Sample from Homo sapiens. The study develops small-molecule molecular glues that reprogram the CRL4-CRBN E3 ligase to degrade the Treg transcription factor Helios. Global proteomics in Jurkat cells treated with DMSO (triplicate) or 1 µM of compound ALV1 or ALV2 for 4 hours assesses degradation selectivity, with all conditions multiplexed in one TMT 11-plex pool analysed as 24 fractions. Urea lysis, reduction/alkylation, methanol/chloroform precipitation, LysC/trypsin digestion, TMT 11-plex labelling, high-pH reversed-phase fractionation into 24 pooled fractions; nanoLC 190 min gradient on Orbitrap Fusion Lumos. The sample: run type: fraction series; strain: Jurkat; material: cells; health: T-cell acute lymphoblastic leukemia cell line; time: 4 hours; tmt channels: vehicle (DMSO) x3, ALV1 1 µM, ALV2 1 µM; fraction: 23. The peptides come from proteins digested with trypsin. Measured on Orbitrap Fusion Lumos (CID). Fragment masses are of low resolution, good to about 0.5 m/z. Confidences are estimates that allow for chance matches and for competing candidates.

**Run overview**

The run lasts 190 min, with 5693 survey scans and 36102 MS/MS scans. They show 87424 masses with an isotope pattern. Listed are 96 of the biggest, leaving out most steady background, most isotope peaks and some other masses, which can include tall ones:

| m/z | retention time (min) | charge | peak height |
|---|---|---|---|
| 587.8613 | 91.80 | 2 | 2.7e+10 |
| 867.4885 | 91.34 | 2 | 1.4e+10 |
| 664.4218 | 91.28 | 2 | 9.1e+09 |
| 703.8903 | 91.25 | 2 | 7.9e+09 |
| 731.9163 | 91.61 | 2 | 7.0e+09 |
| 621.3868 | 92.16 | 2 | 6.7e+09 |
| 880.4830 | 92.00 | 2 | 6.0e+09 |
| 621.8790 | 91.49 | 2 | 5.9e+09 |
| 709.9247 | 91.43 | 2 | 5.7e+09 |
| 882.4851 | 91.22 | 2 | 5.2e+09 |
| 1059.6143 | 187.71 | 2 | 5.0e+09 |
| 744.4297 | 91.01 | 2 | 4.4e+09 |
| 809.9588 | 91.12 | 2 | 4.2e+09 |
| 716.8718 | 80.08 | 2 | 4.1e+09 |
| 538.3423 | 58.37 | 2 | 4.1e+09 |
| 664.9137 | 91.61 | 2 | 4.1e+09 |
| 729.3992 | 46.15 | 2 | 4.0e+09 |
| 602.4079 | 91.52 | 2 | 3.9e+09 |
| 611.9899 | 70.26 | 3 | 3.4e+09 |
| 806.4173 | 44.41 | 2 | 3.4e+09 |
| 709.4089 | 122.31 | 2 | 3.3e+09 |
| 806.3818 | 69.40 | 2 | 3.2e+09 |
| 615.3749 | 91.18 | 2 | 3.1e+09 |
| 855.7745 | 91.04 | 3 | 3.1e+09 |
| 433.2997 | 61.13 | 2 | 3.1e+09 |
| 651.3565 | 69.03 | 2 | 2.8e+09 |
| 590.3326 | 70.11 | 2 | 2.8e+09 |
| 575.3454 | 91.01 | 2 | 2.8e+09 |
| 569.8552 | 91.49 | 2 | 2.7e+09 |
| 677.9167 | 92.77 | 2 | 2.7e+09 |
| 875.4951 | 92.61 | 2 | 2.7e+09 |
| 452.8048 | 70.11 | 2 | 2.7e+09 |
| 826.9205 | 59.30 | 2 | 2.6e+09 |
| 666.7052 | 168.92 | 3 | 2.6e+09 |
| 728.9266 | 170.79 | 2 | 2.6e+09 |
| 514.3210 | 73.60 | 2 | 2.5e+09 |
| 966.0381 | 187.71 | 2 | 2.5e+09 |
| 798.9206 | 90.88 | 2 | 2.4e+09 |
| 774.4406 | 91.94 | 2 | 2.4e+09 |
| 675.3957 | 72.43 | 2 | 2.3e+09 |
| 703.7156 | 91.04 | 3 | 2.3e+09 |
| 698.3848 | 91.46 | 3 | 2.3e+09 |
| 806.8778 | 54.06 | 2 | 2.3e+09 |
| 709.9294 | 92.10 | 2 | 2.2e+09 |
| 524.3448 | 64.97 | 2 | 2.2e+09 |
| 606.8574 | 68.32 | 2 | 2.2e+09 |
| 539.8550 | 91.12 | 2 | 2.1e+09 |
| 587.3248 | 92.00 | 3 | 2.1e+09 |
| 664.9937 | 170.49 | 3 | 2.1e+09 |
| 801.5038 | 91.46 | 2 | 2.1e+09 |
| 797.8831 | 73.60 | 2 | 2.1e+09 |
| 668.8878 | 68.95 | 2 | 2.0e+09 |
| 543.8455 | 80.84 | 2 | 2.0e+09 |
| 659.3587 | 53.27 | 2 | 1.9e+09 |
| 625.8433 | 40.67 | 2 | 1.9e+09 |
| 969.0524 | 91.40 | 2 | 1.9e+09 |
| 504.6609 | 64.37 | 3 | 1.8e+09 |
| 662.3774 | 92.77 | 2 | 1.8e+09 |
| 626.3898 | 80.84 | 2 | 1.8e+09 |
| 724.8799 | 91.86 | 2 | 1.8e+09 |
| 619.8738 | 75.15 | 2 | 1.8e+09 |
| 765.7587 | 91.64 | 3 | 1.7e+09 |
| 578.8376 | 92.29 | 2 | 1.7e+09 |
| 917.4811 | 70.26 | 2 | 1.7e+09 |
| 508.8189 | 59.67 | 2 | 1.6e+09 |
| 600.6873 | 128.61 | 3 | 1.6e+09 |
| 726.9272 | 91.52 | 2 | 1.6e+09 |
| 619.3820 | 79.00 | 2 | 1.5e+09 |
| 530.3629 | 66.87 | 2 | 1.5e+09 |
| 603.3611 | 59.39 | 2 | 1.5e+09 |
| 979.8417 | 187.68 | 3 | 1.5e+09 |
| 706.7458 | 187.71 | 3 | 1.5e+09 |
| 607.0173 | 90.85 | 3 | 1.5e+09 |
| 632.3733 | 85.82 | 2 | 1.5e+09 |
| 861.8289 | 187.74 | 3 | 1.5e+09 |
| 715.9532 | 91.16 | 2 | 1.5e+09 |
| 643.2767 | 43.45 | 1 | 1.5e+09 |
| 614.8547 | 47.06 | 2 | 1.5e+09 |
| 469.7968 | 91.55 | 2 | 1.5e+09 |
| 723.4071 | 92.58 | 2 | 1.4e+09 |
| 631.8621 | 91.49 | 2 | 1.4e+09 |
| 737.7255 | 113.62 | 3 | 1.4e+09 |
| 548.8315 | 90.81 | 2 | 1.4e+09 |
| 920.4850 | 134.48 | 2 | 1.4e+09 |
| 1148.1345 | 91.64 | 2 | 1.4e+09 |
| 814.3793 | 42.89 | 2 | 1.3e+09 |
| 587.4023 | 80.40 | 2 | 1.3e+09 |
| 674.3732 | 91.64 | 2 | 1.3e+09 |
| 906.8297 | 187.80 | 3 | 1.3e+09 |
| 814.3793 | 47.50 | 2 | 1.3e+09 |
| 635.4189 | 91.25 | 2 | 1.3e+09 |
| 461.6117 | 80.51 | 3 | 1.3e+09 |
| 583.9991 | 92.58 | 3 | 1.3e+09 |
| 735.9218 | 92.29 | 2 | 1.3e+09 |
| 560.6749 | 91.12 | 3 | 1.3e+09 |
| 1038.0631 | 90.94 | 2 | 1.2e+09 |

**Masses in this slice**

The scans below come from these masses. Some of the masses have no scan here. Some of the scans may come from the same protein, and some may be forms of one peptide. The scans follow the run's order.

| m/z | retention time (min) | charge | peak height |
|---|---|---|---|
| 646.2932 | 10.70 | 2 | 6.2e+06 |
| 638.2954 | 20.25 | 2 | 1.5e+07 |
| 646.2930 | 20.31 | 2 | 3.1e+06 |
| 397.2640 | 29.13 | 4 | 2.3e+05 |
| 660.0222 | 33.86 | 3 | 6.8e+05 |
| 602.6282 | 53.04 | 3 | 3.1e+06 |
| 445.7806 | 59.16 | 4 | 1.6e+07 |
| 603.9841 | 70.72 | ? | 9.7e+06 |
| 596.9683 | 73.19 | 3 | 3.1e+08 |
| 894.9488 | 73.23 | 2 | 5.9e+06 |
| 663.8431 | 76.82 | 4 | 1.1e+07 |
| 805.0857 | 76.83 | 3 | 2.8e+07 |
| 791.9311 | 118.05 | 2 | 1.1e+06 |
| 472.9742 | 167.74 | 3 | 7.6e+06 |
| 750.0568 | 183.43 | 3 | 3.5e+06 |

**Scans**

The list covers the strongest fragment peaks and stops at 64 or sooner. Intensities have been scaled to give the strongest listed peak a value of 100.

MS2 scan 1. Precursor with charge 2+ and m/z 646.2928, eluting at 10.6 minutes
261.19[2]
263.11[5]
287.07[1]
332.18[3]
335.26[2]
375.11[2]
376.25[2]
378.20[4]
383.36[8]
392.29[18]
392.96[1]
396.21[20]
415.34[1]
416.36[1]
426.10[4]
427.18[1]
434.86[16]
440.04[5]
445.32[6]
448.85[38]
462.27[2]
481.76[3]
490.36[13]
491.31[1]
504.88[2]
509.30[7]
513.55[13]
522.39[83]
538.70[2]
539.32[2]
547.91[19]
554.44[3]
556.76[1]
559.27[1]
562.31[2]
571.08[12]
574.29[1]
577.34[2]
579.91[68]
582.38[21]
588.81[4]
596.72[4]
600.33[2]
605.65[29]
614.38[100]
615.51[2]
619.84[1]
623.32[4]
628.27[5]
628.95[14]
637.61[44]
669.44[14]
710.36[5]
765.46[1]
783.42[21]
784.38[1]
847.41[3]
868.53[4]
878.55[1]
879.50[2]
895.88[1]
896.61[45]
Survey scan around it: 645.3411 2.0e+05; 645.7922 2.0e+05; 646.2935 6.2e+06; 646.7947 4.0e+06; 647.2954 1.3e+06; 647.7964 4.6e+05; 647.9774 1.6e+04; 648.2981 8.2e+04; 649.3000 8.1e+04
Best candidate: (tmt)-TNHSNIM(ox)DD (99%)
From: COP9 signalosome complex subunit 2 (COPS2, P61201)
Assignments:
378.20: y3-H2O
392.29: b5++
396.21: y3
445.32: b2
448.85: b6++
509.30: y4
522.39: b7++
554.44: a3
579.91: b8++
582.38: b3
623.32: y5
637.61: p-H2O++
669.44: b4
710.36: y6
783.42: b5
784.38: b5 iso1
847.41: y7
868.53: a6
896.61: b6

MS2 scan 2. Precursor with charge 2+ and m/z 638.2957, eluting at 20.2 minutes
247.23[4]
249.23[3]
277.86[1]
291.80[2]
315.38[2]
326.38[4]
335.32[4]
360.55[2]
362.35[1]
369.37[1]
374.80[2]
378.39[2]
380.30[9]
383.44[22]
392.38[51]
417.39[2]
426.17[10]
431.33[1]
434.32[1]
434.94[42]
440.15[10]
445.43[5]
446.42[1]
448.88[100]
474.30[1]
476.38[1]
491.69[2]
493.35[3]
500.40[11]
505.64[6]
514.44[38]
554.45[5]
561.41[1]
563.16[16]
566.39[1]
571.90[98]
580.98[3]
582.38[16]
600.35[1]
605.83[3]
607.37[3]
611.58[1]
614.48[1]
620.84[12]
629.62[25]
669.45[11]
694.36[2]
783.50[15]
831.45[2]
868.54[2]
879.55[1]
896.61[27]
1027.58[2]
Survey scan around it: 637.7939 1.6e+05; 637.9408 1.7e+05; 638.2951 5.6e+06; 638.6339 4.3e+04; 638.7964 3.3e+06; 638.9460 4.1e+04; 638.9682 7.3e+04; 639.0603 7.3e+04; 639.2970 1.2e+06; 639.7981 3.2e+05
Relative to scan 1, this peptide measures about 15.99 Da lighter. Recurring here: scan 1's b2, b3, b4, b5, b5++, b6 and b6++. Shifted by that mass, divided by the ion's charge: that scan's b7++ to 514.44, b8++ to 571.90, y3 to 380.30, y4 to 493.35, y5 to 607.37.
Best candidate: (tmt)-TNHSNIMDD (99%)
From: COP9 signalosome complex subunit 2 (COPS2, P61201)
Assignments:
249.23: y2
335.32: b4++
380.30: y3
383.44: b5-H2O++
392.38: b5++
445.43: b2
446.42: b2 iso1
448.88: b6++
493.35: y4
514.44: b7++
554.45: a3
571.90: b8++
582.38: b3
607.37: y5
629.62: p-H2O++
669.45: b4
694.36: y6
783.50: b5
896.61: b6
1027.58: b7

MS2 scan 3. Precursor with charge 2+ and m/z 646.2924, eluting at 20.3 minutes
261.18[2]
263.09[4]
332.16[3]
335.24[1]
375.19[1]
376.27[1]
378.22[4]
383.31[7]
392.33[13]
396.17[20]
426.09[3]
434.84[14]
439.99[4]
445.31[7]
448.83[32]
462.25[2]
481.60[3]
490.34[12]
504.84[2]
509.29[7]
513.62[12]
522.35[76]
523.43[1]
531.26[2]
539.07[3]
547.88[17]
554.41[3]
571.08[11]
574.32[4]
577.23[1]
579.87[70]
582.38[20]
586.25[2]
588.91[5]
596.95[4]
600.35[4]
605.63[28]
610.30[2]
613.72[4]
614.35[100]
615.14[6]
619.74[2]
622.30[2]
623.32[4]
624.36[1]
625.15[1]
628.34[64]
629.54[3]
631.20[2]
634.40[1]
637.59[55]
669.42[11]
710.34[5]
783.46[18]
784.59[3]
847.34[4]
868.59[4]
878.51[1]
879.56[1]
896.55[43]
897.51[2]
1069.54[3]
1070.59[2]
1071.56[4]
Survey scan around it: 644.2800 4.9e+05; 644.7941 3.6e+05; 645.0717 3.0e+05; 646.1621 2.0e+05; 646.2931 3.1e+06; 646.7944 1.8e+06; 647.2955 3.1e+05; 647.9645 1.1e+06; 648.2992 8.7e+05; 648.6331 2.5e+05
Same precursor as scan 1, but 10 min later. Recurring here: that scan's b6++, b7++, b8++, y3, y4, y5, y6 and y7.
Best candidate: (tmt)-TNHSNIM(ox)DD (99%)
From: COP9 signalosome complex subunit 2 (COPS2, P61201)
Assignments:
378.22: y3-H2O
392.33: b5++
396.17: y3
445.31: b2
448.83: b6++
509.29: y4
522.35: b7++
554.41: a3
579.87: b8++
582.38: b3
623.32: y5
624.36: y5 iso1
637.59: p-H2O++
669.42: b4
710.34: y6
783.46: b5
784.59: b5 iso1
847.34: y7
868.59: a6
896.55: b6
897.51: b6 iso1

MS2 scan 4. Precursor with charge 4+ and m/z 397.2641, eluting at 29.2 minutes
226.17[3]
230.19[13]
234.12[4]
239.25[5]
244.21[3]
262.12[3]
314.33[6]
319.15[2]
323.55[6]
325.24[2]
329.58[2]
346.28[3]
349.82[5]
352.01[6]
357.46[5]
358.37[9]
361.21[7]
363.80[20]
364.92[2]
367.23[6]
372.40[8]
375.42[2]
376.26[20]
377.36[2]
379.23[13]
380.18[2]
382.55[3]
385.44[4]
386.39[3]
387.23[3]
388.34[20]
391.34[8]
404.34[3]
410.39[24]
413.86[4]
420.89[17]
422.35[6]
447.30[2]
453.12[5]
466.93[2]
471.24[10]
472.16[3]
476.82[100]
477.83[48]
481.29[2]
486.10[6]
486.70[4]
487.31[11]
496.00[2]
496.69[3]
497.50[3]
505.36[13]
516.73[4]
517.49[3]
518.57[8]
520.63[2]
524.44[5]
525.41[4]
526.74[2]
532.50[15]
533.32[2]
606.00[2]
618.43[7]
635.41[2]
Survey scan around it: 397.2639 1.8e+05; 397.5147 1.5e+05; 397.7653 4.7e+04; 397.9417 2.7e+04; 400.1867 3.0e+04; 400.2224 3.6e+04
Best candidate: (tmt)-RK(tmt)PQLEK(tmt) (95%)
From: Cysteine-rich protein 2-binding protein (KAT14, Q9H8E8)
Assignments:
358.37: a1 or y1-H2O
376.26: y1
377.36: y1 iso1
420.89: b3++
487.31: y2-H2O
505.36: y2
532.50: b5-H2O++
618.43: y3

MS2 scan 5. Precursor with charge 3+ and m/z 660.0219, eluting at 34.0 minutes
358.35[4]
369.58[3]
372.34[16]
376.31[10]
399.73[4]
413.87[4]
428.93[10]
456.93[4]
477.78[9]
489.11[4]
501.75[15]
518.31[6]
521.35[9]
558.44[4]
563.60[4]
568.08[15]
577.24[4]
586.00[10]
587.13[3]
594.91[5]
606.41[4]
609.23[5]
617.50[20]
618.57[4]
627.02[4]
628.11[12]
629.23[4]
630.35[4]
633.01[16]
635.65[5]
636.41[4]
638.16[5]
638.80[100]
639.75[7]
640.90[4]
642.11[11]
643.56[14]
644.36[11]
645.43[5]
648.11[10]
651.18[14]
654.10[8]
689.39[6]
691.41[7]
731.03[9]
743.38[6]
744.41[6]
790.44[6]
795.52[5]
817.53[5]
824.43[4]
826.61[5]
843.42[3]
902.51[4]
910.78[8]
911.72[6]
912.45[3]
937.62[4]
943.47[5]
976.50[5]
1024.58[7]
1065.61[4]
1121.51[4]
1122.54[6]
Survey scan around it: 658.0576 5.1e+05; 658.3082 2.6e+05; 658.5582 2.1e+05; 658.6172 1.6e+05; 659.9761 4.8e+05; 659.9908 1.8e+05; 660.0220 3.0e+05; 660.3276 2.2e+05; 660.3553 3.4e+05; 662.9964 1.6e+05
Best candidate: (tmt)-DK(tmt)QGDITEDETIR (90%)
From: Vacuolar protein-sorting-associated protein 36 (VPS36, Q86VN1)
Assignments:
501.75: b5++
518.31: y4
558.44: b6++
638.80: y11++
654.10: p-H2O+++
731.03: b9++
795.52: b10++
817.53: y12++
902.51: b12++
976.50: y8

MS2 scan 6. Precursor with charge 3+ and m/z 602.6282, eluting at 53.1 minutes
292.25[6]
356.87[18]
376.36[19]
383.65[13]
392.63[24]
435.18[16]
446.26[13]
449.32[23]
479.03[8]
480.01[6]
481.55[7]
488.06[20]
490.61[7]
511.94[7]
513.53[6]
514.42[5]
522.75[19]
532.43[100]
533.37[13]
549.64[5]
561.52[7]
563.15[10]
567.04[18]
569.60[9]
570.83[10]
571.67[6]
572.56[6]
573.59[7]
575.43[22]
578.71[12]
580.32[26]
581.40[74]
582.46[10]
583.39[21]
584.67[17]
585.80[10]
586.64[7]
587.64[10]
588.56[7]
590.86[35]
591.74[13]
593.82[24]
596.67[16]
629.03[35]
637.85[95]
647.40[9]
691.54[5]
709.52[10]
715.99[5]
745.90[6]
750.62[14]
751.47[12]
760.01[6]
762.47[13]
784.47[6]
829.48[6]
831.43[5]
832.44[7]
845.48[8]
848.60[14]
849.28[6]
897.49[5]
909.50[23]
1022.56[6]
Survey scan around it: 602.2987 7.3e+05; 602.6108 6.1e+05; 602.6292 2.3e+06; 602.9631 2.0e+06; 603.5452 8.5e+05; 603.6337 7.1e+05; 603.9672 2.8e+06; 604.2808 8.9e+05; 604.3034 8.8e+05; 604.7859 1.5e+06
Against scan 1, this peptide measures about 514.29 Da heavier. Shared peaks include that scan's b6++, b7++ and b8++.
Best candidate: (tmt)-TN(deam)HSNIM(ox)DDPFIR (95%)
From: COP9 signalosome complex subunit 2 (COPS2, P61201)
Assignments:
292.25: b3++
446.26: b2 or y7-H2O++
449.32: b6++
511.94: y8++
522.75: b7++
532.43: y4
533.37: y4 iso1
580.32: b8++
583.39: b3
596.67: p-H2O+++
629.03: b9-H2O++
637.85: b9++
647.40: y5
760.01: b11++
762.47: y6
784.47: b5
897.49: b6
909.50: y7
1022.56: y8

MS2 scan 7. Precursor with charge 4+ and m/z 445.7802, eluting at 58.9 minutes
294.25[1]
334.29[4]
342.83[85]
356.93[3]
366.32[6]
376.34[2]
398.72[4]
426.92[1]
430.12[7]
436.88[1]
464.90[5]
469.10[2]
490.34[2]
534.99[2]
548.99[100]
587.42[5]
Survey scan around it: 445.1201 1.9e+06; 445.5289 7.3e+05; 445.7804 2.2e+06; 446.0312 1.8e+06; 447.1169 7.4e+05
Best candidate: (tmt)-IVVHLHPAPPNK(tmt) (99%)
From: Vacuolar protein-sorting-associated protein 36 (VPS36, Q86VN1)
Assignments:
342.83: b7+++ or y4++
376.34: y1
464.90: b6++
490.34: y2
548.99: b8++
587.42: y3

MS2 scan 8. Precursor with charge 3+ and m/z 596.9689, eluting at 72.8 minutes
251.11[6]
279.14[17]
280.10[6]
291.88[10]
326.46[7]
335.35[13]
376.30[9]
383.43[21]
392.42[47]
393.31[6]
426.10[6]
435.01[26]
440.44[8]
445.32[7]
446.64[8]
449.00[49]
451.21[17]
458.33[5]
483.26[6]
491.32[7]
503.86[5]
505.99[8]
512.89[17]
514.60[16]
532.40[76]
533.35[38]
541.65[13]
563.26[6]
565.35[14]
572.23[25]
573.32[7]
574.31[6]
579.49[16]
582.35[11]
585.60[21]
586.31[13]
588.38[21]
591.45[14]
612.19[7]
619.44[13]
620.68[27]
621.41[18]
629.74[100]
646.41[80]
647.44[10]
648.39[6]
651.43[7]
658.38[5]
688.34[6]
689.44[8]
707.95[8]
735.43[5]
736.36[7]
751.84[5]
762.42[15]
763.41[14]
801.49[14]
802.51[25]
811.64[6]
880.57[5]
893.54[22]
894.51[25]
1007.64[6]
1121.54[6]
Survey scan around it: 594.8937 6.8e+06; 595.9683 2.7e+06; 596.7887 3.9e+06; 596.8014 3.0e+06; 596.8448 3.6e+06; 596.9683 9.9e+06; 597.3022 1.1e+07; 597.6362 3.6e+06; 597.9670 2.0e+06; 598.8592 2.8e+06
Relative to scan 2, the neutral mass is about 513.31 Da heavier. Shared peaks include that scan's b2, b3, b4++, b5++, b6++, b7++ and b8++. Shifted by that mass: that scan's y2 to 762.42 (y6 here), y3 to 893.54 (y7 here).
Best candidate: (tmt)-TNHSNIMDDPFIR (99%)
From: COP9 signalosome complex subunit 2 (COPS2, P61201)
Assignments:
291.88: b3++
335.35: b4++
392.42: b5++
445.32: b2
449.00: b6++
503.86: y8++
514.60: b7++
532.40: y4
565.35: b3-NH3
572.23: b8++
582.35: b3
629.74: b9++
651.43: b4-H2O
762.42: y6
893.54: y7

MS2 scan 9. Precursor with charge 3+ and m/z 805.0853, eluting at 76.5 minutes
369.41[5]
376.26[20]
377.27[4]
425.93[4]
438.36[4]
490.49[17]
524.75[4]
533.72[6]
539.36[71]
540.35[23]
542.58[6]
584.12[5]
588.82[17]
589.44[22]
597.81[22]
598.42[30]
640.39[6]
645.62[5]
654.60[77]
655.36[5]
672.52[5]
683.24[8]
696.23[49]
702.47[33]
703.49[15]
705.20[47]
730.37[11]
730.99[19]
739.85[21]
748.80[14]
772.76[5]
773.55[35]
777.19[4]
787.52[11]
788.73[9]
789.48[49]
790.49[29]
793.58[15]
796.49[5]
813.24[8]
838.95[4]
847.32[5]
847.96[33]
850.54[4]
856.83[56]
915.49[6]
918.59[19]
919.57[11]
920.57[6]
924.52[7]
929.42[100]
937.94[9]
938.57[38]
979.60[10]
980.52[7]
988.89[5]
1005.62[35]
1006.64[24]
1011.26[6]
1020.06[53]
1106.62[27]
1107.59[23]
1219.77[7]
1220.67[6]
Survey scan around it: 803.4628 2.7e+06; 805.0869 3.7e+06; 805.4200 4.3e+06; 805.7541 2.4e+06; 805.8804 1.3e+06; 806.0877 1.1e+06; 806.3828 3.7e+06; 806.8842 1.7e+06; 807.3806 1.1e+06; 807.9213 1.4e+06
Best candidate: (tmt)-AHQGNLESQLTSESYYK(tmt) (99%)
From: 52 kDa repressor of the inhibitor of the protein kinase (THAP12, O43422)
Assignments:
369.41: b5++
376.26: y1
377.27: y1 iso1
425.93: b6++
438.36: b2
490.49: b7++
539.36: y2
540.35: y2 iso1
588.82: b9-H2O++
597.81: b9++
654.60: b10++
702.47: y3
703.49: y3 iso1
705.20: b11++ or y16+++
748.80: b12++
789.48: y4
790.49: y4 iso1
838.95: y12++
850.54: b6
856.83: b14++
915.49: y14-H2O++
918.59: y5
919.57: y5 iso1
924.52: y14++
937.94: b15++
979.60: b7
980.52: b7 iso1
1005.62: y6
1006.64: y6 iso1
1106.62: y7
1107.59: y7 iso1
1219.77: y8
1220.67: y8 iso1

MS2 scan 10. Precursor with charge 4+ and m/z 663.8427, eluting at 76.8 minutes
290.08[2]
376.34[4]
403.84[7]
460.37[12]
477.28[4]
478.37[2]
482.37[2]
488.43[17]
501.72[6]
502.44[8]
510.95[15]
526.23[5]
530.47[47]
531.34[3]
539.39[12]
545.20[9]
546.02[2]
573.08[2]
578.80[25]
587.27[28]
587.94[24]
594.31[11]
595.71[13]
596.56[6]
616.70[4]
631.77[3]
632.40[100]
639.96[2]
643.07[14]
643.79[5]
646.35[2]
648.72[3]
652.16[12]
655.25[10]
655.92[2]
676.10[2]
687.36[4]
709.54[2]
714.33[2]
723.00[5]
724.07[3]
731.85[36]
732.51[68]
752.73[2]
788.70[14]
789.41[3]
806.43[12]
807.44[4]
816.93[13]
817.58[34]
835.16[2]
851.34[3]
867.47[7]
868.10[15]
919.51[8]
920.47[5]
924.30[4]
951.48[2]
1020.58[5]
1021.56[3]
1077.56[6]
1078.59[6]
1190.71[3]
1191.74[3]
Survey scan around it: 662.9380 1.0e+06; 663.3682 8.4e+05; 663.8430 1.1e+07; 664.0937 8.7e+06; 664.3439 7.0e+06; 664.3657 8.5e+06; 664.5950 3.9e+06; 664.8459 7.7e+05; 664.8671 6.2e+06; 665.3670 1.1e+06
Best candidate: (tmt)-SYNPDLTGLC(cam)EPTPHDHIK(tmt) (99%)
From: E3 ubiquitin-protein ligase CBL-B (CBLB, Q13191)
Assignments:
376.34: y1
460.37: b6++
488.43: y6++ or y10+++
510.95: b7++
545.20: y12+++
578.80: y13+++
594.31: b3
595.71: b9++
643.07: y9-H2O++
652.16: y9++
723.00: y10-H2O++
731.85: y10++
788.70: y11++
806.43: b5
807.44: b5 iso1
816.93: y12++
867.47: y13++
919.51: b6
920.47: b6 iso1
924.30: y14++
1020.58: b7
1021.56: b7 iso1
1077.56: b8
1190.71: b9
1191.74: b9 iso1

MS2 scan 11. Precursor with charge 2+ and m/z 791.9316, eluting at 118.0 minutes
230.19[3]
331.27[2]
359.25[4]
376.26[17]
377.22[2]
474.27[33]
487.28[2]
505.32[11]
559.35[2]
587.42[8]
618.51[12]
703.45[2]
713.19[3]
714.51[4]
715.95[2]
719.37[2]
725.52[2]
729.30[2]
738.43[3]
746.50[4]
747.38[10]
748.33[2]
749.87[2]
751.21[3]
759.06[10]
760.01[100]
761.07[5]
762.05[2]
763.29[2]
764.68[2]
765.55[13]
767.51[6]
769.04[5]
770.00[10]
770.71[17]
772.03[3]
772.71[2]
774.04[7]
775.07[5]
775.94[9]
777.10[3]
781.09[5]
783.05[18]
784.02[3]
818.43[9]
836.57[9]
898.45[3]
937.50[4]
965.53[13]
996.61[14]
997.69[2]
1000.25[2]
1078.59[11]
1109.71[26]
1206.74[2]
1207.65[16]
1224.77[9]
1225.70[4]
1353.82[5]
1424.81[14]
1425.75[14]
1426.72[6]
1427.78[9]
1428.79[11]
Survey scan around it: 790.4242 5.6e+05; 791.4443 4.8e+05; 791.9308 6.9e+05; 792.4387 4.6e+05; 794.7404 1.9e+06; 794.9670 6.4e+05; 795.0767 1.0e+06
Best candidate: (tmt)-EDIC(cam)AFIEK(tmt) (99%)
From: Cysteine-rich protein 2-binding protein (KAT14, Q9H8E8)
Assignments:
331.27: a1
359.25: b1
376.26: y1
377.22: y1 iso1
474.27: b2
487.28: y2-H2O
505.32: y2
559.35: a3
587.42: b3
618.51: y3
719.37: a4
747.38: b4
748.33: b4 iso1
765.55: y4
783.05: p-H2O++
818.43: b5
836.57: y5
937.50: a6
965.53: b6
996.61: y6
997.69: y6 iso1
1078.59: b7
1109.71: y7
1206.74: y8-H2O
1207.65: b8
1224.77: y8
1225.70: y8 iso1

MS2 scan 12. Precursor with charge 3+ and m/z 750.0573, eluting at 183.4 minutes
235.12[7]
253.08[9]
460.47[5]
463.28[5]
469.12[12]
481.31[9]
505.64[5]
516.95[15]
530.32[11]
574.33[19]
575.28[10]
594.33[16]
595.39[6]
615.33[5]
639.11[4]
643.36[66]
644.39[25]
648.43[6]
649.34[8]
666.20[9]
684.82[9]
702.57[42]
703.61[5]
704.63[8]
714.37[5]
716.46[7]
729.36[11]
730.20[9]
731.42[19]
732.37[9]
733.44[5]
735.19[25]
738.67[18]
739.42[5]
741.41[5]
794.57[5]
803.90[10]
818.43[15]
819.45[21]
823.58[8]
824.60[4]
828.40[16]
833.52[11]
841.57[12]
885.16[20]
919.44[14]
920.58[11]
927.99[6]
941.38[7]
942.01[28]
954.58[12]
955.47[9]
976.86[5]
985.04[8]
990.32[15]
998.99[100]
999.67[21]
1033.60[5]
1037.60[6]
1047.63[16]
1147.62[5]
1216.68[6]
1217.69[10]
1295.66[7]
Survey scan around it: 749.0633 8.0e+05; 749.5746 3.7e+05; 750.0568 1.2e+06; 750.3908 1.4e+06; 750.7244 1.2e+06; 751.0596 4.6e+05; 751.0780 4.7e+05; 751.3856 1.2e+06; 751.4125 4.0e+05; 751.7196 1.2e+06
Best candidate: (tmt)-DNAIPTIFDLTSHLNNPH (99%)
From: 52 kDa repressor of the inhibitor of the protein kinase (THAP12, O43422)
Assignments:
235.12: y2-H2O
253.08: y2
460.47: y8++
463.28: y4-H2O
481.31: y4
516.95: y9++
530.32: b3
574.33: y10++
594.33: y5
595.39: y5 iso1
643.36: b4
644.39: b4 iso1
704.63: y12++
714.37: y6-NH3
731.42: y6
732.37: y6 iso1
794.57: y14-H2O++
803.90: y14++
818.43: y7
823.58: b6-H2O
824.60: b6-H2O iso1
828.40: b13++
841.57: b6
919.44: y8
954.58: b7
955.47: b7 iso1
998.99: b16++
1147.62: y10
1216.68: b9

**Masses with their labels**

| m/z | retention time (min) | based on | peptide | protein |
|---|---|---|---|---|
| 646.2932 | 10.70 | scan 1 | (tmt)-TNHSNIM(ox)DD | COPS2 |
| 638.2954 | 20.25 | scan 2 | (tmt)-TNHSNIMDD | COPS2 |
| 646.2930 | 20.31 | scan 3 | (tmt)-TNHSNIM(ox)DD | COPS2 |
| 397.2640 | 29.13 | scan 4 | (tmt)-RK(tmt)PQLEK(tmt) | KAT14 |
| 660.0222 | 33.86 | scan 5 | (tmt)-DK(tmt)QGDITEDETIR | VPS36 |
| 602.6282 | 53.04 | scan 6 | (tmt)-TN(deam)HSNIM(ox)DDPFIR | COPS2 |
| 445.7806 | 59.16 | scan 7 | (tmt)-IVVHLHPAPPNK(tmt) | VPS36 |
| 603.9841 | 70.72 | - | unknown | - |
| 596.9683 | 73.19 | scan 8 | (tmt)-TNHSNIMDDPFIR | COPS2 |
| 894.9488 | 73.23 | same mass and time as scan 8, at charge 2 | (tmt)-TNHSNIMDDPFIR | COPS2 |
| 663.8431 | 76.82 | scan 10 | (tmt)-SYNPDLTGLC(cam)EPTPHDHIK(tmt) | CBLB |
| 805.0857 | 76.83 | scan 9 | (tmt)-AHQGNLESQLTSESYYK(tmt) | THAP12 |
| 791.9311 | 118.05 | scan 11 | (tmt)-EDIC(cam)AFIEK(tmt) | KAT14 |
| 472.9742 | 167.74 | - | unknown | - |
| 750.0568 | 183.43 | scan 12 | (tmt)-DNAIPTIFDLTSHLNNPH | THAP12 |

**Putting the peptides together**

- Scans 1, 2, 3, 6 and 8: 2 peptides of COP9 signalosome complex subunit 2 (COPS2, P61201). These scans cover residues 332-344 of its 443 residues.
- Scans 4 and 11: 2 peptides of Cysteine-rich protein 2-binding protein (KAT14, Q9H8E8). These scans cover residues 150-158 and 445-451 of its 782 residues.
- Scans 5 and 7: 2 peptides of Vacuolar protein-sorting-associated protein 36 (VPS36, Q86VN1). These scans cover residues 82-93 and 204-216 of its 386 residues.
- Scans 9 and 12: 2 peptides of 52 kDa repressor of the inhibitor of the protein kinase (THAP12, O43422). These scans cover residues 79-96 and 559-575 of its 761 residues.